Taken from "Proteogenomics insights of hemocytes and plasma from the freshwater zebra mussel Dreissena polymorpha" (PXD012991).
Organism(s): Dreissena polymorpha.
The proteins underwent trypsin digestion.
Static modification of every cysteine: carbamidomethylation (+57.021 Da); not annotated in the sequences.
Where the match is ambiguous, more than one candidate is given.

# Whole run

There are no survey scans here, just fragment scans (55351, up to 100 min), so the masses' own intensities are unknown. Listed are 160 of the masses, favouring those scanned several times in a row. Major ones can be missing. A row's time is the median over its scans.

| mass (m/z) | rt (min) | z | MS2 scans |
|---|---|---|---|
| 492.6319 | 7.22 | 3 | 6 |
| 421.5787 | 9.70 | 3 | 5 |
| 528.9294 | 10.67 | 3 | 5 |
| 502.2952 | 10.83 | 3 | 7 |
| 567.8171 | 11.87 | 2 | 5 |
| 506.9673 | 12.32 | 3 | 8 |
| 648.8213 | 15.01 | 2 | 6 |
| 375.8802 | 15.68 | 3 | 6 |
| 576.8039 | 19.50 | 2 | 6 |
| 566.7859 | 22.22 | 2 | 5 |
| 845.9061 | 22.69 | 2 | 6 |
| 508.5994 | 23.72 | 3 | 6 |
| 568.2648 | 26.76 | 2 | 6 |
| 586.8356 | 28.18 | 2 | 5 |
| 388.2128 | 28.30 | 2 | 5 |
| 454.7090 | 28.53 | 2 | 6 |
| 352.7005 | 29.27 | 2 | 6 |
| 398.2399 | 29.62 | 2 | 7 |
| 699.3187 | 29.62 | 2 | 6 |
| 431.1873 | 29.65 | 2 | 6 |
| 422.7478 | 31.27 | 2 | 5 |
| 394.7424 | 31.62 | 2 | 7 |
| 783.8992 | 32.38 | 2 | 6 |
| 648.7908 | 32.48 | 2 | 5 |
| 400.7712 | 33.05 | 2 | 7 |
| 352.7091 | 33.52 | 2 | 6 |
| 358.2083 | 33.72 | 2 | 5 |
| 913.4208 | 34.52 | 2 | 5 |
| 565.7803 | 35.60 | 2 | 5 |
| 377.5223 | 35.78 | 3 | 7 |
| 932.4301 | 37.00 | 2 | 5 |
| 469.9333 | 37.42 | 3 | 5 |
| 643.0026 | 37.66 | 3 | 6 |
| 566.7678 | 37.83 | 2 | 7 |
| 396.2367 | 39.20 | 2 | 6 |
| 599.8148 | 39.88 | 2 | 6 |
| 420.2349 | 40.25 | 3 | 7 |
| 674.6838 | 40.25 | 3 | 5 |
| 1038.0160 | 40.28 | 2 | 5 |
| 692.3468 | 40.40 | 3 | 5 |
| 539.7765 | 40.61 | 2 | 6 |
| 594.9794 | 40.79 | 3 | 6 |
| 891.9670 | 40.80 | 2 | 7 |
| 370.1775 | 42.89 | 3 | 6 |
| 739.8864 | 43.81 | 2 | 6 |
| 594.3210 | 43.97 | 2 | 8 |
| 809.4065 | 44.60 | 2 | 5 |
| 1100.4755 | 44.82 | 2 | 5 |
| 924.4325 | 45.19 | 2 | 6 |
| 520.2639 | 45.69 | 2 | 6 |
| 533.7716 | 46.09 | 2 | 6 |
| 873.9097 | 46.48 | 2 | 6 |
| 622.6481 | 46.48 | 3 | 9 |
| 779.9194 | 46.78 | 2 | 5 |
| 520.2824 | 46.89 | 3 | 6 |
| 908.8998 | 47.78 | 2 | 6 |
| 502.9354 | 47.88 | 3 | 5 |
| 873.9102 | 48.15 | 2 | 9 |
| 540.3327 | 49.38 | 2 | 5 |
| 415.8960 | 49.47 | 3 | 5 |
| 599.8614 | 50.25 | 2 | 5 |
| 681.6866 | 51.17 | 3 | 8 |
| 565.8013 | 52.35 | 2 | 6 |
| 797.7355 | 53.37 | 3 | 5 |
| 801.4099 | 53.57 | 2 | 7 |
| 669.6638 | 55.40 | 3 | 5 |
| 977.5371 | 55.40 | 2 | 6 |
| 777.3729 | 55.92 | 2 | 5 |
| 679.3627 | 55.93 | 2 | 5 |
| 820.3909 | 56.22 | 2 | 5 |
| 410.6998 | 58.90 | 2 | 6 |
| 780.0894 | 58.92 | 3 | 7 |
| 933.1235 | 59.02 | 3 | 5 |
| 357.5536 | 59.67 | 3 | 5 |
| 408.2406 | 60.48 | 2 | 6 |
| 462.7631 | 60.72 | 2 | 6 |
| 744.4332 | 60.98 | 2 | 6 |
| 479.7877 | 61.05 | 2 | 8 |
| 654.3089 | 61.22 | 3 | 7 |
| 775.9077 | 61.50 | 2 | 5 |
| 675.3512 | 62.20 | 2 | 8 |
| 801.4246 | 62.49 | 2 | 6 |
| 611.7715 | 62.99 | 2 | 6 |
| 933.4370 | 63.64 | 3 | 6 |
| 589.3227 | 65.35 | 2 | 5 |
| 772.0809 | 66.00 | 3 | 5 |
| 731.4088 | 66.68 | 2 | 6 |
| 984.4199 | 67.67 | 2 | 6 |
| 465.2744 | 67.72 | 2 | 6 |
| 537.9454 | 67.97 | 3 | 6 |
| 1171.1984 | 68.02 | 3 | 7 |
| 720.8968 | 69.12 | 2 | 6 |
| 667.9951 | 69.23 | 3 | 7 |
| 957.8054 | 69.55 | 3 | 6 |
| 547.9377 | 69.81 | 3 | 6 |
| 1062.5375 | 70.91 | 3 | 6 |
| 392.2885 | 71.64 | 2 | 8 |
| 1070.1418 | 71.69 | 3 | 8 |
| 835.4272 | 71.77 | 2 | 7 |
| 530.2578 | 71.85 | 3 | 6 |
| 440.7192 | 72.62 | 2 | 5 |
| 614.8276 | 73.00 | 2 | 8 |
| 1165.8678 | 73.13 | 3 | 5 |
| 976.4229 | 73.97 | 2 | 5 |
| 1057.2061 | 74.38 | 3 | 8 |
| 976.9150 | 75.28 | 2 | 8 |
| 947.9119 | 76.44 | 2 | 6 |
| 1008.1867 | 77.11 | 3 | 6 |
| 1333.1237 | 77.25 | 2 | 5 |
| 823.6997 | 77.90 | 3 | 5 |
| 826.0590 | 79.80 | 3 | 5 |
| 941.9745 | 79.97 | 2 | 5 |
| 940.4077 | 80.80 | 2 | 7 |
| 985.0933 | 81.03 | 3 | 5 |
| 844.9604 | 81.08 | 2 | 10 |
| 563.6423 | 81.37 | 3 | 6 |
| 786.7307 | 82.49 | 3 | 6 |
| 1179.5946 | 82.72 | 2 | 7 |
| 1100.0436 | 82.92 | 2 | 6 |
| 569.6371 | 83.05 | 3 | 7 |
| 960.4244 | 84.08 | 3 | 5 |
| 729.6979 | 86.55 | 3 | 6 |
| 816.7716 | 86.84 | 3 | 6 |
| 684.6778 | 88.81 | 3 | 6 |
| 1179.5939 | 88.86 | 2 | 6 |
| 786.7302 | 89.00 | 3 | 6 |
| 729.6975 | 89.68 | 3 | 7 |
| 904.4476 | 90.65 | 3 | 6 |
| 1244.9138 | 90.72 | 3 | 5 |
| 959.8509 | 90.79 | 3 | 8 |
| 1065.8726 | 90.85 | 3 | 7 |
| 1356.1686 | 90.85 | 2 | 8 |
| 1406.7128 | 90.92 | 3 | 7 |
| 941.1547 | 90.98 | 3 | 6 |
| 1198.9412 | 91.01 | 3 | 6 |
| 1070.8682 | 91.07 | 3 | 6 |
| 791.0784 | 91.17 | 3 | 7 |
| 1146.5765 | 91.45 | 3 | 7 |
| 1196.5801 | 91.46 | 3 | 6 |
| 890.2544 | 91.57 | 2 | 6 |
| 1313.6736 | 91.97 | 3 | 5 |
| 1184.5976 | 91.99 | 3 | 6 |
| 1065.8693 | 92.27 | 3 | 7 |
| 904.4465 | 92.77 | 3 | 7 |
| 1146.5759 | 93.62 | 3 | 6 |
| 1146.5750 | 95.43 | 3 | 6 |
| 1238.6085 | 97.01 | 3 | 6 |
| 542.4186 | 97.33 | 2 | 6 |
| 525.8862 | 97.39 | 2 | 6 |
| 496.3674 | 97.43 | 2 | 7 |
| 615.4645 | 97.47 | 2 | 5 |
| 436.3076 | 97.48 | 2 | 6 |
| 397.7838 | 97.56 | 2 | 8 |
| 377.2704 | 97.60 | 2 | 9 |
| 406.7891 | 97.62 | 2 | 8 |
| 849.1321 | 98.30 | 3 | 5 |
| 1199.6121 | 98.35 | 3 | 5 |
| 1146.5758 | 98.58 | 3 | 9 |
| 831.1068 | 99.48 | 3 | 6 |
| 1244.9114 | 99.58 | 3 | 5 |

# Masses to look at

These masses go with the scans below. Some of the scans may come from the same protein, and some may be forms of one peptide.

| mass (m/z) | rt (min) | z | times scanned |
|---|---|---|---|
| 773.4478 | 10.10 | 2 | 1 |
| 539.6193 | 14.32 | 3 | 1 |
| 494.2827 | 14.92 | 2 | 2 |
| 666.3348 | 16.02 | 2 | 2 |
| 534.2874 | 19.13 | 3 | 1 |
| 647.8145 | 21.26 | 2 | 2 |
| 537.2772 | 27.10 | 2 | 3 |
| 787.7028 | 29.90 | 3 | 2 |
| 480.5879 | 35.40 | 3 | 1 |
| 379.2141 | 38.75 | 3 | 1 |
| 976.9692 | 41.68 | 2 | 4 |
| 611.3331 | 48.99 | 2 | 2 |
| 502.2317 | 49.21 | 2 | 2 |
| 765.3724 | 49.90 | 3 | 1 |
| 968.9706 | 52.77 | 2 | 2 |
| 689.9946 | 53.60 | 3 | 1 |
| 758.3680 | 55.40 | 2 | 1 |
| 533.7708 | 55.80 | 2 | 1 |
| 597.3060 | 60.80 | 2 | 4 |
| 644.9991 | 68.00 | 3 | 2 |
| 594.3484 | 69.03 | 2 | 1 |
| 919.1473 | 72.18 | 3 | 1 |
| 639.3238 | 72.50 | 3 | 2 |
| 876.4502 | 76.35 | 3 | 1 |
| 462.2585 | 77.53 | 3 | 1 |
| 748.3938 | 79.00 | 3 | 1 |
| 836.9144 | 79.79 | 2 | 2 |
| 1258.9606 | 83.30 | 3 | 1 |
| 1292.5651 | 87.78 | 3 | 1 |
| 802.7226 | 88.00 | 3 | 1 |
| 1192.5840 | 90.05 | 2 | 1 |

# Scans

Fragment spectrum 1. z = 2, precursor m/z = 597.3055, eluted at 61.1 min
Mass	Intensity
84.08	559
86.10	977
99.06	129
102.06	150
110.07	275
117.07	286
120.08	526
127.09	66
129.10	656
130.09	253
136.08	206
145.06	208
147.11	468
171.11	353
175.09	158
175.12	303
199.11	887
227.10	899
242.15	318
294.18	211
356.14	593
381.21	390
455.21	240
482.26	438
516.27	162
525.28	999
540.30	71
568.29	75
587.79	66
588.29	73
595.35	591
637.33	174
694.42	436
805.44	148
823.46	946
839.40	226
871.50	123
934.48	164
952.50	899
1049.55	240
Proposed sequence: GSPEEVLTSFK [99%]
Fragment matches:
| m/z | ion |
|---|---|
| 84.08 | Imm-K-NH3 |
| 86.10 | Imm-L/I |
| 102.06 | Imm-E |
| 117.07 | a2+ |
| 120.08 | Imm-F |
| 129.10 | y1-H2O+ |
| 130.09 | y1-NH3+ |
| 145.06 | b2+ |
| 147.11 | y1+ |
| 199.11 | int. PE-CO |
| 227.10 | int. PE |
| 294.18 | y2+ |
| 356.14 | int. PEE |
| 381.21 | y3+ |
| 455.21 | int. PEEV |
| 482.26 | y4+ |
| 516.27 | y9-H2O++ |
| 525.28 | y9++ |
| 595.35 | y5+ |
| 694.42 | y6+ |
| 805.44 | y7-H2O+ |
| 823.46 | y7+ |
| 934.48 | y8-H2O+ |
| 952.50 | y8+ |
| 1049.55 | y9+ |

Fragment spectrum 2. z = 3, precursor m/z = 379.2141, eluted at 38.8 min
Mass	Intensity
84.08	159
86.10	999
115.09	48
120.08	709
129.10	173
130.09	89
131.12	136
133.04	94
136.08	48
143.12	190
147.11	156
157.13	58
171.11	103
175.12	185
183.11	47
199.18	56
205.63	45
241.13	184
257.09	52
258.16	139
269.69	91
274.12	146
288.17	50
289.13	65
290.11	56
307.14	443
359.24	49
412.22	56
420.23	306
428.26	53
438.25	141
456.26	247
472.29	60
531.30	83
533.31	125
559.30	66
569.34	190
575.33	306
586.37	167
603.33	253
Proposed sequence: TRPTFILCK [99%]
Fragment matches:
| m/z | ion |
|---|---|
| 84.08 | Imm-K-NH3 |
| 86.10 | Imm-L/I |
| 120.08 | Imm-F |
| 129.10 | y1-H2O+ |
| 130.09 | y1-NH3+ |
| 133.04 | Imm-C(cam) |
| 147.11 | y1+ |
| 241.13 | b2-NH3+ |
| 258.16 | b2+ |
| 274.12 | int. LC |
| 289.13 | y2-H2O+ |
| 290.11 | y2-NH3+ |
| 307.14 | y2+ |
| 420.23 | y3+ |
| 428.26 | a4+ |
| 438.25 | b4-H2O+ |
| 456.26 | b4+ |
| 533.31 | y4+ |
| 575.33 | a5+ |
| 603.33 | b5+ |

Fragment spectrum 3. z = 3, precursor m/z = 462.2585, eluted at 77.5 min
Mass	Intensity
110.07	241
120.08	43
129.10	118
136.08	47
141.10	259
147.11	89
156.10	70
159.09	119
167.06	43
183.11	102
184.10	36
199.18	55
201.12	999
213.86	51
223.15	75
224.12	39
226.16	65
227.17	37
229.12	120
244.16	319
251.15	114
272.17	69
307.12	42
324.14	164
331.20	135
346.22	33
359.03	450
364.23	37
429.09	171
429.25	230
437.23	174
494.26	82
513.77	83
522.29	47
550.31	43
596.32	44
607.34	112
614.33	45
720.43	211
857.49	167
Proposed sequence: DLIWHLIYSPK [99%]
Fragment matches:
| m/z | ion |
|---|---|
| 110.07 | Imm-H |
| 129.10 | y1-H2O+ |
| 136.08 | Imm-Y |
| 147.11 | y1+ |
| 159.09 | Imm-W |
| 199.18 | int. LI-CO |
| 201.12 | a2+ |
| 223.15 | int. HL-CO |
| 226.16 | y2-H2O+ |
| 227.17 | int. LI |
| 229.12 | b2+ |
| 244.16 | y2+ |
| 251.15 | int. HL |
| 324.14 | int. WH |
| 331.20 | y3+ |
| 364.23 | int. HLI |
| 429.25 | y7++ |
| 437.23 | int. IWH |
| 494.26 | y4+ |
| 513.77 | y8-NH3++ |
| 522.29 | y8++ |
| 550.31 | int. LIWH |
| 607.34 | y5+ |
| 720.43 | y6+ |
| 857.49 | y7+ |

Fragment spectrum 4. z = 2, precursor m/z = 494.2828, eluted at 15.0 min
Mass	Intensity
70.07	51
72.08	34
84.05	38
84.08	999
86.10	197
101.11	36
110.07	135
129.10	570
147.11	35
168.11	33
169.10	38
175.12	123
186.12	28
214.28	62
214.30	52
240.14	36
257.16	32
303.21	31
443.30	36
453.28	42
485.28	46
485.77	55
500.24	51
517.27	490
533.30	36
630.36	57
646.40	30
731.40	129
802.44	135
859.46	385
Proposed sequence: KGATGQAQVK [99%]
Fragment matches:
| m/z | ion |
|---|---|
| 72.08 | Imm-V |
| 84.05 | Imm-Q-NH3 |
| 84.08 | Imm-K-NH3 |
| 101.11 | a1+ |
| 129.10 | y1-H2O+ |
| 147.11 | y1+ |
| 168.11 | b2-H2O+ |
| 169.10 | b2-NH3+ |
| 186.12 | b2+ |
| 240.14 | b3-NH3+ |
| 257.16 | b3+ |
| 485.28 | p-H2O++ |
| 485.77 | p-NH3++ |
| 630.36 | y6+ |
| 731.40 | y7+ |
| 802.44 | y8+ |
| 859.46 | y9+ |

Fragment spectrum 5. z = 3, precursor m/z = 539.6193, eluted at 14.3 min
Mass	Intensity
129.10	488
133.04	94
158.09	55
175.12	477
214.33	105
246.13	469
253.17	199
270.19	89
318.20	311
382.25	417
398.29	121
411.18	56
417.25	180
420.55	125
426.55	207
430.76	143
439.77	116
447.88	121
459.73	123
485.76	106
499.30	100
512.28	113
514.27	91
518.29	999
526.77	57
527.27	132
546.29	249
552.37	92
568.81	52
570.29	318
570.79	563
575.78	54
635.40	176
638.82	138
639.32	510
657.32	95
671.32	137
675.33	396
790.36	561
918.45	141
Proposed sequence: LRKPGM(+15.99)KDEELER [99%]
Fragment matches:
| m/z | ion |
|---|---|
| 158.09 | y1-NH3+ |
| 175.12 | y1+ |
| 253.17 | b2-NH3+ |
| 270.19 | b2+ |
| 398.29 | b3+ |
| 417.25 | y3+ |
| 459.73 | y7++ |
| 518.29 | p-CH4SO+++ |
| 527.27 | b9-H2O++ |
| 546.29 | y4+ |
| 552.37 | b5+ |
| 635.40 | b6-CH4SO+ |
| 657.32 | y5-H2O+ |
| 675.33 | y5+ |
| 790.36 | y6+ |
| 918.45 | y7+ |

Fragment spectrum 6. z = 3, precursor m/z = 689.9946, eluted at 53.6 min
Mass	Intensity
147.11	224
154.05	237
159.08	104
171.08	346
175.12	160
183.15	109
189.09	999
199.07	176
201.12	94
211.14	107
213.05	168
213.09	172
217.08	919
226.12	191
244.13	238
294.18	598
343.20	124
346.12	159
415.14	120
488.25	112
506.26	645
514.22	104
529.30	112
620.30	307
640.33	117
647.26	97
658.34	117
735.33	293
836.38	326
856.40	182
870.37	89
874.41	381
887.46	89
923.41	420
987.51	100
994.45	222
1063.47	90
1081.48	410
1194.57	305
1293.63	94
Proposed sequence: SEESVDKVLSASTDNPDFK [99%]
Fragment matches:
| m/z | ion |
|---|---|
| 147.11 | y1+ |
| 159.08 | int. SA |
| 189.09 | a2+ |
| 199.07 | b2-H2O+ |
| 201.12 | int. LS |
| 213.09 | int. PD |
| 217.08 | b2+ |
| 244.13 | int. DK |
| 294.18 | y2+ |
| 343.20 | int. VDK |
| 346.12 | b3+ |
| 415.14 | b4-H2O+ |
| 488.25 | y4-H2O+ |
| 506.26 | y4+ |
| 514.22 | b5-H2O+ |
| 620.30 | y5+ |
| 647.26 | b6+ |
| 735.33 | y6+ |
| 836.38 | y7+ |
| 856.40 | b8-H2O+ |
| 874.41 | b8+ |
| 923.41 | y8+ |
| 987.51 | b9+ |
| 994.45 | y9+ |
| 1063.47 | y10-H2O+ |
| 1081.48 | y10+ |
| 1194.57 | y11+ |
| 1293.63 | y12+ |

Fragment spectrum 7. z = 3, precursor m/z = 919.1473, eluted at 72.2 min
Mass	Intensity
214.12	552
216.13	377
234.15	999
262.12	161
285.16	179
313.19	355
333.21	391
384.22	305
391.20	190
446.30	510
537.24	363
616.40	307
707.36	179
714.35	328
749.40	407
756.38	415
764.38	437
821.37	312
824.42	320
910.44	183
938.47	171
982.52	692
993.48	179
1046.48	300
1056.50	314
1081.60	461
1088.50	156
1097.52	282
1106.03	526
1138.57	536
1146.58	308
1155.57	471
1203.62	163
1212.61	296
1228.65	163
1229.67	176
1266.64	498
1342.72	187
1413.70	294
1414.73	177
Proposed sequence: KFDIYRDVTQFNFVDNHAVLVSK [99%]
Fragment matches:
| m/z | ion |
|---|---|
| 216.13 | y2-H2O+ |
| 234.15 | y2+ |
| 262.12 | int. FN |
| 333.21 | y3+ |
| 391.20 | b3+ |
| 446.30 | y4+ |
| 537.24 | int. QFNF |
| 616.40 | y6+ |
| 707.36 | b11++ |
| 764.38 | b12++ |
| 938.47 | b7+ |
| 982.52 | y9+ |
| 993.48 | b16-NH3++ |
| 1081.60 | y10+ |
| 1097.52 | b18-NH3++ |
| 1106.03 | b18++ |
| 1155.57 | b19++ |
| 1266.64 | b10+ |
| 1342.72 | y12+ |
| 1413.70 | b11+ |

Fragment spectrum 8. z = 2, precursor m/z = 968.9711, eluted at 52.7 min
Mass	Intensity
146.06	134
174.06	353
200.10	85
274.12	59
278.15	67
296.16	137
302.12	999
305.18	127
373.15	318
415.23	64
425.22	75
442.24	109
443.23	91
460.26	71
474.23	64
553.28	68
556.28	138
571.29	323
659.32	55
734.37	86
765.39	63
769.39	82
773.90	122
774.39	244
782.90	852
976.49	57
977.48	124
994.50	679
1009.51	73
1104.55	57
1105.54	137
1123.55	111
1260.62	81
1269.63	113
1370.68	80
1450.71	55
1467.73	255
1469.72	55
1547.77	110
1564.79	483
Proposed sequence: (+42.01)-MQAPPTFQPQNVNHGTK [99%]
Fragment matches:
| m/z | ion |
|---|---|
| 146.06 | a1+ |
| 174.06 | b1+ |
| 200.10 | int. QA |
| 274.12 | a2+ |
| 278.15 | int. PPT-H2O |
| 296.16 | int. PPT |
| 302.12 | b2+ |
| 305.18 | y3+ |
| 373.15 | b3+ |
| 425.22 | y4-NH3+ |
| 442.24 | y4+ |
| 443.23 | int. PPTF |
| 474.23 | int. PTFQ |
| 553.28 | y10-NH3++ |
| 556.28 | y5+ |
| 571.29 | int. PPTFQ |
| 734.37 | y13++ |
| 769.39 | y7+ |
| 773.90 | y14-H2O++ |
| 774.39 | y14-NH3++ |
| 782.90 | y14++ |
| 976.49 | y9-H2O+ |
| 977.48 | y9-NH3+ |
| 994.50 | y9+ |
| 1104.55 | y10-H2O+ |
| 1105.54 | y10-NH3+ |
| 1269.63 | y11+ |
| 1370.68 | y12+ |
| 1450.71 | y13-NH3+ |
| 1467.73 | y13+ |
| 1547.77 | y14-NH3+ |
| 1564.79 | y14+ |

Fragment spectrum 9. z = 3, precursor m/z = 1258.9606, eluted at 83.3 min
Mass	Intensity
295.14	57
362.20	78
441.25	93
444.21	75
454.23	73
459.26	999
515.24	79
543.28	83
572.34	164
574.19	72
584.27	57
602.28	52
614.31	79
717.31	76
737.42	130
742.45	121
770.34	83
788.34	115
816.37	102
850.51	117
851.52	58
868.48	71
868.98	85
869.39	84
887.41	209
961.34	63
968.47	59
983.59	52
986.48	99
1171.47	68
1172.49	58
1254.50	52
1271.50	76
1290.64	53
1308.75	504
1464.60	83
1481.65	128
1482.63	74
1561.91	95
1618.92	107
Proposed sequence: VVADSAASDAVPLPNCSDSNWGPGVPLDQLGLIPSQK [90%]
Fragment matches:
| m/z | ion |
|---|---|
| 362.20 | y3+ |
| 441.25 | y4-H2O+ |
| 454.23 | b5-H2O+ |
| 459.26 | y4+ |
| 543.28 | b6+ |
| 572.34 | y5+ |
| 574.19 | int. PNCSD |
| 614.31 | b7+ |
| 742.45 | y7+ |
| 816.37 | b9+ |
| 887.41 | b10+ |
| 968.47 | b11-H2O+ |
| 983.59 | y9+ |
| 986.48 | b11+ |
| 1308.75 | y12+ |
| 1561.91 | y15+ |
| 1618.92 | y16+ |

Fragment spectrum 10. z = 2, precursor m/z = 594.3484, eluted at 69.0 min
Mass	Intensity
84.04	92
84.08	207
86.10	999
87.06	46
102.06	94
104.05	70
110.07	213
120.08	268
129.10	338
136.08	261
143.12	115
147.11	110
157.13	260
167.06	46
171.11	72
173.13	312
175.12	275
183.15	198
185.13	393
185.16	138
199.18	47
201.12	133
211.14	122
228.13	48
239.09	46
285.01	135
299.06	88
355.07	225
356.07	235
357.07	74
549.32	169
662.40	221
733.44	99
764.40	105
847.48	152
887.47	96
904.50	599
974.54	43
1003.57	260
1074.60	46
Proposed sequence: LAVGNAINFIR [99%]
Fragment matches:
| m/z | ion |
|---|---|
| 86.10 | Imm-L/I |
| 87.06 | Imm-N |
| 120.08 | Imm-F |
| 143.12 | int. AV-CO |
| 157.13 | a2+ |
| 171.11 | int. AV |
| 175.12 | y1+ |
| 185.13 | b2+ |
| 228.13 | int. IN |
| 549.32 | y4+ |
| 662.40 | y5+ |
| 733.44 | y6+ |
| 847.48 | y7+ |
| 887.47 | y8-NH3+ |
| 904.50 | y8+ |
| 1003.57 | y9+ |
| 1074.60 | y10+ |

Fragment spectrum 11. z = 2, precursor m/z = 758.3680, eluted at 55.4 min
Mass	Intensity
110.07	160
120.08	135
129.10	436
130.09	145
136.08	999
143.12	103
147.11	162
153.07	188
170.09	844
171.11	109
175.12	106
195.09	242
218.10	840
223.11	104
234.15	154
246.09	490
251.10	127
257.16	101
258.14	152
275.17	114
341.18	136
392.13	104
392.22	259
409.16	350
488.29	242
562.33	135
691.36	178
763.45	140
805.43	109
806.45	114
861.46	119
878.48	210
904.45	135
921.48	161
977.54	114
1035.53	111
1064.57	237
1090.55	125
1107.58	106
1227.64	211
Proposed sequence: NMYSVDFK(+43.01)NVQK [45%]
Fragment matches:
| m/z | ion |
|---|---|
| 120.08 | Imm-F |
| 129.10 | y1-H2O+ |
| 130.09 | y1-NH3+ |
| 136.08 | Imm-Y |
| 147.11 | y1+ |
| 218.10 | a2+ |
| 223.11 | int. YS-CO |
| 246.09 | b2+ |
| 251.10 | int. YS |
| 257.16 | y2-H2O+ |
| 258.14 | y2-NH3+ |
| 275.17 | y2+ |
| 392.13 | b3-NH3+ |
| 409.16 | b3+ |
| 488.29 | y4+ |
| 806.45 | y6+ |
| 904.45 | y7-NH3+ |
| 921.48 | y7+ |
| 1090.55 | y9-NH3+ |
| 1107.58 | y9+ |

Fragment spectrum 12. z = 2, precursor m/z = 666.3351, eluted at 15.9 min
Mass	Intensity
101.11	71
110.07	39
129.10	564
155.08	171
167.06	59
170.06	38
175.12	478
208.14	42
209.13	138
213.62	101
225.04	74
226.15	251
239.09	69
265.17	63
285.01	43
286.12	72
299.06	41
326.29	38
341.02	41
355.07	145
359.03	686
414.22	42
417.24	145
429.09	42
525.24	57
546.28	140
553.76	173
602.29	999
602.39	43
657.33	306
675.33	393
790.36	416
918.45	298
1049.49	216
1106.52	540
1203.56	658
Against scan 5, this peptide measures about 285.18 Da lighter. The peaks in common include scan 5's y1+, y3+, y4+, y5+, y6+ and y7+.
Proposed sequence: KPGMKDEELER [99%]
Fragment matches:
| m/z | ion |
|---|---|
| 101.11 | a1+ |
| 155.08 | int. PG |
| 175.12 | y1+ |
| 208.14 | b2-H2O+ |
| 209.13 | b2-NH3+ |
| 226.15 | b2+ |
| 265.17 | b3-H2O+ |
| 286.12 | int. PGM |
| 414.22 | b4+ |
| 417.24 | y3+ |
| 525.24 | y8++ |
| 546.28 | y4+ |
| 553.76 | y9++ |
| 602.29 | y10++ |
| 675.33 | y5+ |
| 790.36 | y6+ |
| 918.45 | y7+ |
| 1049.49 | y8+ |
| 1106.52 | y9+ |
| 1203.56 | y10+ |

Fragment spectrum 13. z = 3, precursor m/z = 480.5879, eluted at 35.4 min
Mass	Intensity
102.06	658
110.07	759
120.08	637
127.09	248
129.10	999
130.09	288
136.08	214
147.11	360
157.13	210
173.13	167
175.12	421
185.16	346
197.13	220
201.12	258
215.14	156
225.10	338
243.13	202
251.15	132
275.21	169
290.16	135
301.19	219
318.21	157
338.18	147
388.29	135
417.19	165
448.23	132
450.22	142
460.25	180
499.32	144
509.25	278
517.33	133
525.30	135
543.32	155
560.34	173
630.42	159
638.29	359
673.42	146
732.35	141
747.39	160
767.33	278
Proposed sequence: HSLGNEEIEIK(+43.01)K [70%]
Fragment matches:
| m/z | ion |
|---|---|
| 102.06 | Imm-E |
| 110.07 | Imm-H |
| 129.10 | y1-H2O+ |
| 130.09 | y1-NH3+ |
| 147.11 | y1+ |
| 225.10 | b2+ |
| 301.19 | y2-NH3+ |
| 318.21 | y2+ |
| 338.18 | b3+ |
| 509.25 | b5+ |
| 543.32 | y4-NH3+ |
| 560.34 | y4+ |
| 638.29 | b6+ |
| 673.42 | y5+ |
| 767.33 | b7+ |

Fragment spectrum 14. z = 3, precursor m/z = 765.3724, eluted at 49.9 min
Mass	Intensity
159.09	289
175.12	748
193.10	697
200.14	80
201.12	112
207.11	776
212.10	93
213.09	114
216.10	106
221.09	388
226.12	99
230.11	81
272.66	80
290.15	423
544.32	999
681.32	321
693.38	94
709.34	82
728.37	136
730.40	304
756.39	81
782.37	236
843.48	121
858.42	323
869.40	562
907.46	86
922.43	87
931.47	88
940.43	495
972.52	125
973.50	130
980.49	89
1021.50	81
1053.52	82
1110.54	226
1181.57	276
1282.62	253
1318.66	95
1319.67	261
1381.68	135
Proposed sequence: GYNPDTHKVTAGLASTYLDDR [99%]
Fragment matches:
| m/z | ion |
|---|---|
| 175.12 | y1+ |
| 193.10 | a2+ |
| 201.12 | int. VT |
| 212.10 | int. NP |
| 213.09 | int. PD |
| 221.09 | b2+ |
| 230.11 | int. TAG |
| 290.15 | y2+ |
| 681.32 | y5+ |
| 782.37 | y6+ |
| 869.40 | y7+ |
| 922.43 | y8-H2O+ |
| 940.43 | y8+ |
| 980.49 | y18++ |
| 1053.52 | y9+ |
| 1110.54 | y10+ |
| 1181.57 | y11+ |
| 1282.62 | y12+ |
| 1381.68 | y13+ |

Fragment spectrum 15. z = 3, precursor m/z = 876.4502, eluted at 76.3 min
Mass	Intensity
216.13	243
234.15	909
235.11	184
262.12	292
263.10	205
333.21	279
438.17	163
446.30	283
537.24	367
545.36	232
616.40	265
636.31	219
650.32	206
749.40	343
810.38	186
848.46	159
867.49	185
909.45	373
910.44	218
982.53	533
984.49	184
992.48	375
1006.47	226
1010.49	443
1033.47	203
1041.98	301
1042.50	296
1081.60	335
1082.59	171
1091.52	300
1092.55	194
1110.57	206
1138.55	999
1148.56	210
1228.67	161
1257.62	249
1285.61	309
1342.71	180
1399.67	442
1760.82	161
Compared with scan 7, the neutral mass is about 128.09 Da lighter. Recurring here: scan 7's y2+, y3+, y4+, y6+, y9+, y10+ and y12+. Shifted by that mass, divided by the ion's charge: scan 7's b3+ to 263.10 (b2+ here), b7+ to 810.38 (b6+ here), b10+ to 1138.55 (b9+ here), b11+ to 1285.61 (b10+ here), b18++ to 1041.98 (b17++ here).
Proposed sequence: FDIYRDVTQFNFVDNHAVLVSK [99%]
Fragment matches:
| m/z | ion |
|---|---|
| 216.13 | y2-H2O+ |
| 234.15 | y2+ |
| 235.11 | a2+ |
| 262.12 | int. FN |
| 263.10 | b2+ |
| 333.21 | y3+ |
| 438.17 | int. DNHA |
| 446.30 | y4+ |
| 537.24 | int. QFNF |
| 545.36 | y5+ |
| 616.40 | y6+ |
| 810.38 | b6+ |
| 867.49 | y8+ |
| 909.45 | b7+ |
| 982.53 | y9+ |
| 992.48 | b8-H2O+ |
| 1006.47 | b16++ |
| 1010.49 | b8+ |
| 1033.47 | b17-NH3++ |
| 1041.98 | b17++ |
| 1081.60 | y10+ |
| 1091.52 | b18++ |
| 1138.55 | b9+ |
| 1228.67 | y11+ |
| 1257.62 | a10+ |
| 1285.61 | b10+ |
| 1342.71 | y12+ |
| 1399.67 | b11+ |
| 1760.82 | b14+ |

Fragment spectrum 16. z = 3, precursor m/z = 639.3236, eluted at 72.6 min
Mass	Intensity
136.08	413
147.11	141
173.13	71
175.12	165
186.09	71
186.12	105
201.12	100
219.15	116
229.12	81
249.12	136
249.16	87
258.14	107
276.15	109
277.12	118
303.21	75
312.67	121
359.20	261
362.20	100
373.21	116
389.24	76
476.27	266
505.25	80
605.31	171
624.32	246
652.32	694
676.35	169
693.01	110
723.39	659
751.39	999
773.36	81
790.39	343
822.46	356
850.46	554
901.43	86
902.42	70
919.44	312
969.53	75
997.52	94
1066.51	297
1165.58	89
Proposed sequence: SRGFGFVVFENAESLEK [99%]
Fragment matches:
| m/z | ion |
|---|---|
| 147.11 | y1+ |
| 173.13 | int. SL-CO |
| 186.09 | int. NA |
| 201.12 | int. SL |
| 249.12 | int. FE-CO |
| 258.14 | y2-H2O+ |
| 276.15 | y2+ |
| 277.12 | int. FE |
| 389.24 | y3+ |
| 476.27 | y4+ |
| 505.25 | b5+ |
| 605.31 | y5+ |
| 624.32 | a6+ |
| 652.32 | b6+ |
| 676.35 | y6+ |
| 723.39 | a7+ |
| 751.39 | b7+ |
| 773.36 | y7-NH3+ |
| 790.39 | y7+ |
| 822.46 | a8+ |
| 850.46 | b8+ |
| 901.43 | y8-H2O+ |
| 902.42 | y8-NH3+ |
| 919.44 | y8+ |
| 969.53 | a9+ |
| 997.52 | b9+ |
| 1066.51 | y9+ |
| 1165.58 | y10+ |

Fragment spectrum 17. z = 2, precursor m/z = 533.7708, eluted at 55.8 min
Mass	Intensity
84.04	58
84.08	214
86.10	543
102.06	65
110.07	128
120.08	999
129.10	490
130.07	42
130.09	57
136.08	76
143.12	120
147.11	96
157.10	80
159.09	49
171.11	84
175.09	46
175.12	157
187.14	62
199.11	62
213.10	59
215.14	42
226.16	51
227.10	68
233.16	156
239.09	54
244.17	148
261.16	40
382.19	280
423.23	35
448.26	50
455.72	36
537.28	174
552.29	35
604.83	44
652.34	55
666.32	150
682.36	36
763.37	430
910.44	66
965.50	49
Proposed sequence: GVFPENFTR [99%]
Fragment matches:
| m/z | ion |
|---|---|
| 84.04 | Imm-E-H2O |
| 102.06 | Imm-E |
| 120.08 | Imm-F |
| 129.10 | a2+ |
| 157.10 | b2+ |
| 175.12 | y1+ |
| 199.11 | int. PE-CO |
| 227.10 | int. PE |
| 382.19 | y6++ |
| 423.23 | y3+ |
| 455.72 | y7++ |
| 537.28 | y4+ |
| 666.32 | y5+ |
| 763.37 | y6+ |
| 910.44 | y7+ |

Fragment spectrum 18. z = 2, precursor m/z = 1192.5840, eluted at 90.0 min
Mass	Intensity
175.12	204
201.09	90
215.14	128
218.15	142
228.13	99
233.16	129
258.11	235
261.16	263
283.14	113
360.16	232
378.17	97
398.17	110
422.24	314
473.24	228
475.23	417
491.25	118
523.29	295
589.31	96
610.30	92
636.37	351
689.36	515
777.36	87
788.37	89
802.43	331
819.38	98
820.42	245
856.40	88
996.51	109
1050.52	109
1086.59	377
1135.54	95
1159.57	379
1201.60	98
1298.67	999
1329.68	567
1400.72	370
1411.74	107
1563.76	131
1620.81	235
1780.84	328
Proposed sequence: IFETLCGYAGLYCTVLTGFAK [99%]
Fragment matches:
| m/z | ion |
|---|---|
| 215.14 | int. TL |
| 218.15 | y2+ |
| 233.16 | a2+ |
| 261.16 | b2+ |
| 422.24 | y4+ |
| 473.24 | b4-H2O+ |
| 491.25 | b4+ |
| 523.29 | y5+ |
| 636.37 | y6+ |
| 996.51 | y9+ |
| 1159.57 | y10+ |
| 1329.68 | y12+ |
| 1400.72 | y13+ |
| 1620.81 | y15+ |
| 1780.84 | y16+ |

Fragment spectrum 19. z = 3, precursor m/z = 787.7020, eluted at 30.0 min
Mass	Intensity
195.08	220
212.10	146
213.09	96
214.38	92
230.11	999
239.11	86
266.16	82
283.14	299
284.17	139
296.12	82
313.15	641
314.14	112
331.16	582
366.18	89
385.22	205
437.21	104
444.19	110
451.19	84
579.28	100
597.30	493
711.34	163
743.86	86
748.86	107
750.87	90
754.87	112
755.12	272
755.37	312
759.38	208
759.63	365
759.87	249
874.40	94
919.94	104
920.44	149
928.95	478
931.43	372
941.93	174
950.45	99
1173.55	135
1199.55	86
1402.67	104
Proposed sequence: no confident match

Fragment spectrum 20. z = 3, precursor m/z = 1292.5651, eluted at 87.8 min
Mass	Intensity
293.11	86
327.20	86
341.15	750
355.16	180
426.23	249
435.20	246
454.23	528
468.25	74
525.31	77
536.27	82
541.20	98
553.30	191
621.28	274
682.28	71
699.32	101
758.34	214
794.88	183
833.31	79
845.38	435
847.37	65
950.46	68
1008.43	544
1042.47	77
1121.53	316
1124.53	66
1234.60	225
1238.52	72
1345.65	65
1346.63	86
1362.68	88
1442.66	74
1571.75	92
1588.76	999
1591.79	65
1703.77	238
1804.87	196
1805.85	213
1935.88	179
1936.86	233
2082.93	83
Proposed sequence: NMPENLVYEYDDFYFMTDPEQLIYSHWCQK [90%]
Fragment matches:
| m/z | ion |
|---|---|
| 293.11 | int. YE |
| 327.20 | int. NLV |
| 341.15 | int. PEN |
| 355.16 | int. PEQ |
| 435.20 | y3+ |
| 454.23 | int. PENL |
| 468.25 | int. PEQL |
| 553.30 | int. PENLV |
| 621.28 | y4+ |
| 682.28 | b6-NH3+ |
| 699.32 | b6+ |
| 758.34 | y5+ |
| 794.88 | y12++ |
| 845.38 | y6+ |
| 1008.43 | y7+ |
| 1121.53 | y8+ |
| 1234.60 | y9+ |
| 1345.65 | y10-NH3+ |
| 1362.68 | y10+ |
| 1571.75 | y12-NH3+ |
| 1588.76 | y12+ |
| 1703.77 | y13+ |
| 1935.88 | y15+ |
| 1936.86 | y15+ 13C |
| 2082.93 | y16+ |

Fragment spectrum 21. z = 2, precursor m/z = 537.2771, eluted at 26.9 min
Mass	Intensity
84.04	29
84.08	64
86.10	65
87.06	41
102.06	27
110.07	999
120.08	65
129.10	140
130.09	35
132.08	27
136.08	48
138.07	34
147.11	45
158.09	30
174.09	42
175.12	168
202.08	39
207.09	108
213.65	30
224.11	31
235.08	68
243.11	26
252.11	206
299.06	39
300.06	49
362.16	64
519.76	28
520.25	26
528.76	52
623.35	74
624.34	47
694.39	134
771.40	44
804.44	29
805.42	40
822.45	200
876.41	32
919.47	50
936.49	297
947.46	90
Proposed sequence: HNQASFTLR [99%]
Fragment matches:
| m/z | ion |
|---|---|
| 84.04 | Imm-Q-NH3 |
| 86.10 | Imm-L/I |
| 87.06 | Imm-N |
| 110.07 | Imm-H |
| 120.08 | Imm-F |
| 158.09 | y1-NH3+ |
| 175.12 | y1+ |
| 224.11 | a2+ |
| 235.08 | b2-NH3+ |
| 243.11 | int. NQ |
| 252.11 | b2+ |
| 362.16 | b3-H2O+ |
| 528.76 | p-NH3++ |
| 623.35 | y5+ |
| 694.39 | y6+ |
| 804.44 | y7-H2O+ |
| 805.42 | y7-NH3+ |
| 822.45 | y7+ |
| 919.47 | y8-NH3+ |
| 936.49 | y8+ |

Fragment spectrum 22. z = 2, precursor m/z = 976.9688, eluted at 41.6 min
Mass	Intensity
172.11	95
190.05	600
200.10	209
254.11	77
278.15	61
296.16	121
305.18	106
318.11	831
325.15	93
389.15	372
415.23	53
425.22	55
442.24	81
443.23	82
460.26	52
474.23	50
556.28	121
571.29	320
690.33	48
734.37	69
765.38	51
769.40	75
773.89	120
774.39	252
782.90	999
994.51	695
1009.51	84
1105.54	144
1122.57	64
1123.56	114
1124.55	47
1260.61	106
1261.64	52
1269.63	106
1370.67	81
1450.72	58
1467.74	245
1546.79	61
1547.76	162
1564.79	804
Compared with scan 8, the neutral mass is about 16.00 Da heavier. The peaks in common include scan 8's y7+, y9+, y11+, y12+, y13+, y13++, y14+ and y14++. Moved by the same mass: scan 8's b1+ to 190.05, b2+ to 318.11, b3+ to 389.15.
Proposed sequence: (+42.01)-M(+15.99)QAPPTFQPQNVNHGTK [99%]
Fragment matches:
| m/z | ion |
|---|---|
| 172.11 | int. QA-CO |
| 190.05 | b1+ |
| 200.10 | int. QA |
| 254.11 | b2-CH4SO+ |
| 278.15 | int. PPT-H2O |
| 296.16 | int. PPT |
| 305.18 | y3+ |
| 318.11 | b2+ |
| 325.15 | b3-CH4SO+ |
| 389.15 | b3+ |
| 442.24 | y4+ |
| 443.23 | int. PPTF |
| 474.23 | int. PTFQ |
| 556.28 | y5+ |
| 571.29 | int. PPTFQ |
| 690.33 | int. PQNVNH |
| 734.37 | y13++ |
| 769.40 | y7+ |
| 773.89 | y14-H2O++ |
| 774.39 | y14-NH3++ |
| 782.90 | y14++ |
| 994.51 | y9+ |
| 1105.54 | y10-NH3+ |
| 1122.57 | y10+ |
| 1269.63 | y11+ |
| 1370.67 | y12+ |
| 1450.72 | y13-NH3+ |
| 1467.74 | y13+ |
| 1547.76 | y14-NH3+ |
| 1564.79 | y14+ |

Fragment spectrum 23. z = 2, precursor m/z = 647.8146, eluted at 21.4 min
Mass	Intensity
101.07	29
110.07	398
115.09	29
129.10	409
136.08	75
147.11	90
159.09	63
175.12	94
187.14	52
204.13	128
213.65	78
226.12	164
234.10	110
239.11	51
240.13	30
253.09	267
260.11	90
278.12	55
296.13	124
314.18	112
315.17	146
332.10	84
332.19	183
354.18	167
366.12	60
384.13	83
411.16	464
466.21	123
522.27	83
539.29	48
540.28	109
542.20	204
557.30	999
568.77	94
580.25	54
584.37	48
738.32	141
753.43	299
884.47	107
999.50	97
Proposed sequence: GTHDMPVPQQGK [99%]
Fragment matches:
| m/z | ion |
|---|---|
| 101.07 | Imm-Q |
| 110.07 | Imm-H |
| 129.10 | y1-H2O+ |
| 147.11 | y1+ |
| 204.13 | y2+ |
| 226.12 | int. PQ |
| 239.11 | int. TH |
| 253.09 | int. HD |
| 278.12 | b3-H2O+ |
| 296.13 | b3+ |
| 314.18 | y3-H2O+ |
| 315.17 | y3-NH3+ |
| 332.19 | y3+ |
| 354.18 | int. PQQ |
| 384.13 | int. HDM |
| 411.16 | b4+ |
| 540.28 | y5-NH3+ |
| 542.20 | b5+ |
| 557.30 | y5+ |
| 568.77 | y10++ |
| 738.32 | b7+ |
| 753.43 | y7+ |
| 884.47 | y8+ |
| 999.50 | y9+ |

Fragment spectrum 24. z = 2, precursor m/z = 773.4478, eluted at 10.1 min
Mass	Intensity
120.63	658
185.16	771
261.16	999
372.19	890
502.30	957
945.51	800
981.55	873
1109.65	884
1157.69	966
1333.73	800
Proposed sequence: VLSHKDKHVLQNK [99%]
Fragment matches:
| m/z | ion |
|---|---|
| 185.16 | a2+ |
| 261.16 | y2+ |
| 372.19 | y3-NH3+ |
| 502.30 | y4+ |
| 945.51 | b8+ |
| 981.55 | y8+ |
| 1109.65 | y9+ |
| 1157.69 | b10+ |
| 1333.73 | y11+ |

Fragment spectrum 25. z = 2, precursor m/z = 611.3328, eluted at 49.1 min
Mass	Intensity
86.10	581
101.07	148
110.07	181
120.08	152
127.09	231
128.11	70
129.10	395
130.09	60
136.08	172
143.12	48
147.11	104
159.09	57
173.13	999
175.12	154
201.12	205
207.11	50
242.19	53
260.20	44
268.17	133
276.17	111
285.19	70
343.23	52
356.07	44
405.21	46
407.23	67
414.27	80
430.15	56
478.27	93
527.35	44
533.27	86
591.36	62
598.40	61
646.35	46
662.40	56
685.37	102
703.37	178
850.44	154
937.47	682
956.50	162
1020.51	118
Proposed sequence: LK(+43.01)SFGLQETR [85%]
Fragment matches:
| m/z | ion |
|---|---|
| 86.10 | Imm-L/I |
| 101.07 | Imm-Q |
| 120.08 | Imm-F |
| 175.12 | y1+ |
| 268.17 | b2-NH3+ |
| 276.17 | y2+ |
| 285.19 | b2+ |
| 405.21 | y3+ |
| 533.27 | y4+ |
| 646.35 | y5+ |
| 703.37 | y6+ |
| 850.44 | y7+ |
| 937.47 | y8+ |

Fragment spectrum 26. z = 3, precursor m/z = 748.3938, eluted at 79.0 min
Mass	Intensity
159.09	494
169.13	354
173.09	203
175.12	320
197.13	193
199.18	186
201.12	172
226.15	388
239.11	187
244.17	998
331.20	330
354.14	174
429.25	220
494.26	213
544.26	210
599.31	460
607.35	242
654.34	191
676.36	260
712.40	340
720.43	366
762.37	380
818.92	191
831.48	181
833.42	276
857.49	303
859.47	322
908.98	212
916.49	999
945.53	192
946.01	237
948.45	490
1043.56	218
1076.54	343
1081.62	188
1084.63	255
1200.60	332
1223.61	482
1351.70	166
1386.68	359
Against scan 3, this peptide measures about 858.41 Da heavier. The peaks in common include scan 3's y2+, y3+, y4+, y5+, y6+, y7+ and y7++.
Proposed sequence: TDHTTFRDLIWHLIYSPK [99%]
Fragment matches:
| m/z | ion |
|---|---|
| 159.09 | Imm-W |
| 226.15 | y2-H2O+ |
| 239.11 | int. HT |
| 244.17 | y2+ |
| 331.20 | y3+ |
| 354.14 | b3+ |
| 429.25 | y7++ |
| 494.26 | y4+ |
| 544.26 | b9++ |
| 607.35 | y5+ |
| 720.43 | y6+ |
| 762.37 | b12++ |
| 818.92 | b13++ |
| 857.49 | y7+ |
| 945.53 | y15++ |
| 1043.56 | y8+ |
| 1200.60 | b10+ |
| 1386.68 | b11+ |

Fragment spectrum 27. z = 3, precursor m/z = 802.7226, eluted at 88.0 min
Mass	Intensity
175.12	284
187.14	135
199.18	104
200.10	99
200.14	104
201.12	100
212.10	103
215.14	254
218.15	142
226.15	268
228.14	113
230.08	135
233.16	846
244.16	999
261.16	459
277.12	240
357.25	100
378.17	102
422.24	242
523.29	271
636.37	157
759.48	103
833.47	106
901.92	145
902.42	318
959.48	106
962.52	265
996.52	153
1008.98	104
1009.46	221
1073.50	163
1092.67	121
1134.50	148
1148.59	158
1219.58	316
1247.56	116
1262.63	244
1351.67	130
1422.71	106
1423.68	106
Proposed sequence: unassigned

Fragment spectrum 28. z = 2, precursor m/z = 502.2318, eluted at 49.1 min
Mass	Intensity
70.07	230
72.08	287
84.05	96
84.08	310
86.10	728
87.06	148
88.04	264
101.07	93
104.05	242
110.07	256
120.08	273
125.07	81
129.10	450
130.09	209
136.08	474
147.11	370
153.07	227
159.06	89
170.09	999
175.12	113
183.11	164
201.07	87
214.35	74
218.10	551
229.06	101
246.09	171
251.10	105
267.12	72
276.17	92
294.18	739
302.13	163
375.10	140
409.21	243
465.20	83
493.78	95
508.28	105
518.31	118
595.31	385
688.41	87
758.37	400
Proposed sequence: NMYSVDFK [99%]
Fragment matches:
| m/z | ion |
|---|---|
| 72.08 | Imm-V |
| 84.08 | Imm-K-NH3 |
| 87.06 | a1+ |
| 88.04 | Imm-D |
| 104.05 | Imm-M |
| 120.08 | Imm-F |
| 129.10 | y1-H2O+ |
| 130.09 | y1-NH3+ |
| 136.08 | Imm-Y |
| 147.11 | y1+ |
| 218.10 | a2+ |
| 229.06 | b2-NH3+ |
| 246.09 | b2+ |
| 251.10 | int. YS |
| 276.17 | y2-H2O+ |
| 294.18 | y2+ |
| 302.13 | int. SVD |
| 409.21 | y3+ |
| 465.20 | int. YSVD |
| 508.28 | y4+ |
| 595.31 | y5+ |
| 758.37 | y6+ |

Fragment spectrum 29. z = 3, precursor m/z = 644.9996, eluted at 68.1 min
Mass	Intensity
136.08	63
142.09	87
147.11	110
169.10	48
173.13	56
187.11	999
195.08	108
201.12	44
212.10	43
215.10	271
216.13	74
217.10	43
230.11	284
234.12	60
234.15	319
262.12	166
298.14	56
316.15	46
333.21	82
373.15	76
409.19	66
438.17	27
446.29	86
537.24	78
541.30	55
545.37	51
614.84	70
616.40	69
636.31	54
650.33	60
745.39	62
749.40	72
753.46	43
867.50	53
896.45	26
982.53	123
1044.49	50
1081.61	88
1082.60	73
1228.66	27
Against scan 15, the neutral mass is about 694.35 Da lighter. Recurring here: that scan's y3+, y4+, y5+, y6+, y8+, y9+, y10+ and y11+. Shifted by that mass: that scan's b7+ to 215.10 (b2+ here), b8+ to 316.15 (b3+ here).
Proposed sequence: DVTQFNFVDNHAVLVSK [99%]
Fragment matches:
| m/z | ion |
|---|---|
| 147.11 | y1+ |
| 173.13 | int. VT-CO |
| 187.11 | a2+ |
| 201.12 | int. VT |
| 212.10 | int. TQ-H2O |
| 215.10 | b2+ |
| 216.13 | y2-H2O+ |
| 230.11 | int. TQ |
| 234.12 | int. FN-CO |
| 234.15 | y2+ |
| 262.12 | int. FN |
| 298.14 | b3-H2O+ |
| 316.15 | b3+ |
| 333.21 | y3+ |
| 409.19 | int. FNF |
| 438.17 | int. DNHA |
| 446.29 | y4+ |
| 541.30 | y10++ |
| 545.37 | y5+ |
| 614.84 | y11++ |
| 616.40 | y6+ |
| 745.39 | y13++ |
| 753.46 | y7+ |
| 867.50 | y8+ |
| 982.53 | y9+ |
| 1081.61 | y10+ |
| 1228.66 | y11+ |

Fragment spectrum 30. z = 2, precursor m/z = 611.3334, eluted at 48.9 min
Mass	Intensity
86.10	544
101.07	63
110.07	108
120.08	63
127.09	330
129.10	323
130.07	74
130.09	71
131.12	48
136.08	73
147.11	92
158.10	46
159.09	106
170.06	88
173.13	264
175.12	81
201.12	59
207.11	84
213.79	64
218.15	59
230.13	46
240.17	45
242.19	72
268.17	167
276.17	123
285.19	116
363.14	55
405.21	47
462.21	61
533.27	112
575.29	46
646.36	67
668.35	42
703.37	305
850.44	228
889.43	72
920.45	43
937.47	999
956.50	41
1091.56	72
The same precursor as scan 25 and at about the same time. The peaks in common include scan 25's y1+, y2+, y3+, y4+, y5+, y6+, y7+ and y8+.
Proposed sequence: LK(+43.01)SFGLQETR [85%]
Fragment matches:
| m/z | ion |
|---|---|
| 86.10 | Imm-L/I |
| 101.07 | Imm-Q |
| 120.08 | Imm-F |
| 158.10 | y1-NH3+ |
| 175.12 | y1+ |
| 268.17 | b2-NH3+ |
| 276.17 | y2+ |
| 285.19 | b2+ |
| 405.21 | y3+ |
| 533.27 | y4+ |
| 646.36 | y5+ |
| 703.37 | y6+ |
| 850.44 | y7+ |
| 920.45 | y8-NH3+ |
| 937.47 | y8+ |
| 1091.56 | y9-NH3+ |

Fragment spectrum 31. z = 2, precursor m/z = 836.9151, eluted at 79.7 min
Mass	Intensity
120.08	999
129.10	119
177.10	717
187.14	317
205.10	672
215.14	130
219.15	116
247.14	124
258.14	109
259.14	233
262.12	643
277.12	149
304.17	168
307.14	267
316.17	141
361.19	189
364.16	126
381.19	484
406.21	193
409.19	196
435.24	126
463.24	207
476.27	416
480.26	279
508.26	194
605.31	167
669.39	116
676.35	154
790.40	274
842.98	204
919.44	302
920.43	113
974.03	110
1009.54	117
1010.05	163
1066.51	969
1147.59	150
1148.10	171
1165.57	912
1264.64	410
Against scan 16, this peptide measures about 243.13 Da lighter. Shared peaks include scan 16's y4+, y5+, y6+, y7+, y8+, y9+ and y10+. Moved by the same mass: that scan's b5+ to 262.12 (b3+ here), b6+ to 409.19 (b4+ here), b7+ to 508.26 (b5+ here).
Proposed sequence: GFGFVVFENAESLEK [99%]
Fragment matches:
| m/z | ion |
|---|---|
| 120.08 | Imm-F |
| 129.10 | y1-H2O+ |
| 177.10 | a2+ |
| 205.10 | b2+ |
| 219.15 | int. FV-CO |
| 247.14 | int. FV |
| 258.14 | y2-H2O+ |
| 262.12 | b3+ |
| 277.12 | int. FE |
| 304.17 | int. GFV |
| 381.19 | a4+ |
| 409.19 | b4+ |
| 476.27 | y4+ |
| 480.26 | a5+ |
| 508.26 | b5+ |
| 605.31 | y5+ |
| 676.35 | y6+ |
| 790.40 | y7+ |
| 919.44 | y8+ |
| 1066.51 | y9+ |
| 1165.57 | y10+ |
| 1264.64 | y11+ |

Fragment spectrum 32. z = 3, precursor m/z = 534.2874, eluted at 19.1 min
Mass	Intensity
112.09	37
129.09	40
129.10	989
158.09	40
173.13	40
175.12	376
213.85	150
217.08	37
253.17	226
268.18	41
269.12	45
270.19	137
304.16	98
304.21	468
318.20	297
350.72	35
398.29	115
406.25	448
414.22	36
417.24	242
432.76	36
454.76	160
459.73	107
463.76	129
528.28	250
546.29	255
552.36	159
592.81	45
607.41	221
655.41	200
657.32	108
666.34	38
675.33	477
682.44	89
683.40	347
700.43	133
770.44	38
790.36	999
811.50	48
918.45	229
Relative to scan 5, this peptide measures about 16.00 Da lighter. Recurring here: that scan's b5+, y1+, y3+, y4+, y5+, y6+, y7+ and y7++.
Proposed sequence: LRKPGMKDEELER [99%]
Fragment matches:
| m/z | ion |
|---|---|
| 112.09 | Imm-R-NH3 |
| 158.09 | y1-NH3+ |
| 175.12 | y1+ |
| 253.17 | b2-NH3+ |
| 270.19 | b2+ |
| 304.16 | y2+ |
| 398.29 | b3+ |
| 406.25 | b7++ |
| 414.22 | int. KPGM |
| 417.24 | y3+ |
| 454.76 | b8-H2O++ |
| 459.73 | y7++ |
| 463.76 | b8++ |
| 528.28 | b9++ |
| 546.29 | y4+ |
| 552.36 | b5+ |
| 592.81 | b10++ |
| 657.32 | y5-H2O+ |
| 675.33 | y5+ |
| 683.40 | b6+ |
| 790.36 | y6+ |
| 811.50 | b7+ |
| 918.45 | y7+ |

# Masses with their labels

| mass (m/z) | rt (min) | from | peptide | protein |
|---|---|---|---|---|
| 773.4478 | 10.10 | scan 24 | VLSHKDKHVLQNK | RRM domain-containing protein (A0A9D4DFQ5) |
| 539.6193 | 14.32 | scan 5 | LRKPGM(+15.99)KDEELER | Transglutaminase-like domain-containing protein (A0A9D4EVQ6) |
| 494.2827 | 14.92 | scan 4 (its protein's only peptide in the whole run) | KGATGQAQVK | Uncharacterized protein (A0A9D4S4T4) (rests on one peptide) |
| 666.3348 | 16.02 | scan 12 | KPGMKDEELER | Transglutaminase-like domain-containing protein (A0A9D4EVQ6) |
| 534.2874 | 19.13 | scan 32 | LRKPGMKDEELER | Transglutaminase-like domain-containing protein (A0A9D4EVQ6) |
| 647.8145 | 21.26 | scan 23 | GTHDMPVPQQGK | Transglutaminase-like domain-containing protein (A0A9D4EVQ6) |
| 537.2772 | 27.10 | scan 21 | HNQASFTLR | Transglutaminase-like domain-containing protein (A0A9D4EVQ6) |
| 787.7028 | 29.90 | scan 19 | not assigned | - |
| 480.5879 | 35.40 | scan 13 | HSLGNEEIEIK(+43.01)K (uncertain) | RRM domain-containing protein (A0A9D4DFQ5), if the peptide is right |
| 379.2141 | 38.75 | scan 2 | TRPTFILCK | Transglutaminase-like domain-containing protein (A0A9D4EVQ6) |
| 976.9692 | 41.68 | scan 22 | (+42.01)-M(+15.99)QAPPTFQPQNVNHGTK | Transglutaminase-like domain-containing protein (A0A9D4EVQ6) |
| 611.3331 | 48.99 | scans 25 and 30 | LK(+43.01)SFGLQETR | Transglutaminase-like domain-containing protein (A0A9D4EVQ6) |
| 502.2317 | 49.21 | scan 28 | NMYSVDFK | Transglutaminase-like domain-containing protein (A0A9D4EVQ6) |
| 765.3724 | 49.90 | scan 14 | GYNPDTHKVTAGLASTYLDDR | Transglutaminase-like domain-containing protein (A0A9D4EVQ6) |
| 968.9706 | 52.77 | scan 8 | (+42.01)-MQAPPTFQPQNVNHGTK | Transglutaminase-like domain-containing protein (A0A9D4EVQ6) |
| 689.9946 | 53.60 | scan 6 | SEESVDKVLSASTDNPDFK | RRM domain-containing protein (A0A9D4DFQ5) |
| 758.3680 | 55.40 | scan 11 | NMYSVDFK(+43.01)NVQK (only a guess) | Transglutaminase-like domain-containing protein (A0A9D4EVQ6), if the peptide is right |
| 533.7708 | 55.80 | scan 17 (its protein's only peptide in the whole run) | GVFPENFTR | SH3 domain-containing protein (A0A9D3YLN4) (rests on one peptide) |
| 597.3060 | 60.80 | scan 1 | GSPEEVLTSFK | Transglutaminase-like domain-containing protein (A0A9D4EVQ6) |
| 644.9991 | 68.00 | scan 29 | DVTQFNFVDNHAVLVSK | Transglutaminase-like domain-containing protein (A0A9D4EVQ6) |
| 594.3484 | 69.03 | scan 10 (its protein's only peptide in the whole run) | LAVGNAINFIR | BTB domain-containing protein (A0A9D4DRL0) (rests on one peptide) |
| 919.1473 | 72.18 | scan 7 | KFDIYRDVTQFNFVDNHAVLVSK | Transglutaminase-like domain-containing protein (A0A9D4EVQ6) |
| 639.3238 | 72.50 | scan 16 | SRGFGFVVFENAESLEK | RRM domain-containing protein (A0A9D4DFQ5) |
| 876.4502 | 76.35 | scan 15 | FDIYRDVTQFNFVDNHAVLVSK | Transglutaminase-like domain-containing protein (A0A9D4EVQ6) |
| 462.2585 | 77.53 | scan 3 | DLIWHLIYSPK | Transglutaminase-like domain-containing protein (A0A9D4EVQ6) |
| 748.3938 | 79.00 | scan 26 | TDHTTFRDLIWHLIYSPK | Transglutaminase-like domain-containing protein (A0A9D4EVQ6) |
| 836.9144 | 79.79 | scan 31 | GFGFVVFENAESLEK | RRM domain-containing protein (A0A9D4DFQ5) |
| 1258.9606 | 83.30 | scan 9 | VVADSAASDAVPLPNCSDSNWGPGVPLDQLGLIPSQK | Transglutaminase-like domain-containing protein (A0A9D4EVQ6) |
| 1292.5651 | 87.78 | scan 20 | NMPENLVYEYDDFYFMTDPEQLIYSHWCQK | Transglutaminase-like domain-containing protein (A0A9D4EVQ6) |
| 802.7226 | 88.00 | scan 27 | not assigned | - |
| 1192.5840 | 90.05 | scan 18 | IFETLCGYAGLYCTVLTGFAK | Transglutaminase-like domain-containing protein (A0A9D4EVQ6) |

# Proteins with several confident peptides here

- Scans 1, 2, 3, 5, 7, 8, 9, 12, 14, 15, 18, 20, 21, 22, 23, 25, 26, 28, 29, 30 and 32: 18 peptides of Transglutaminase-like domain-containing protein (DPMN_165243, A0A9D4EVQ6). These scans cover residues 1-17, 28-68, 87-94, 99-109, 118-138, 183-212, 290-308, 342-378, 396-417, 497-517 and 568-579 of its 1299 residues. Scan 11 may belong here too.
- Scans 6, 16, 24 and 31: 4 peptides of RRM domain-containing protein (DPMN_181670, A0A9D4DFQ5). These scans cover residues 66-95 and 164-182 of its 333 residues. Scan 13 may belong here too.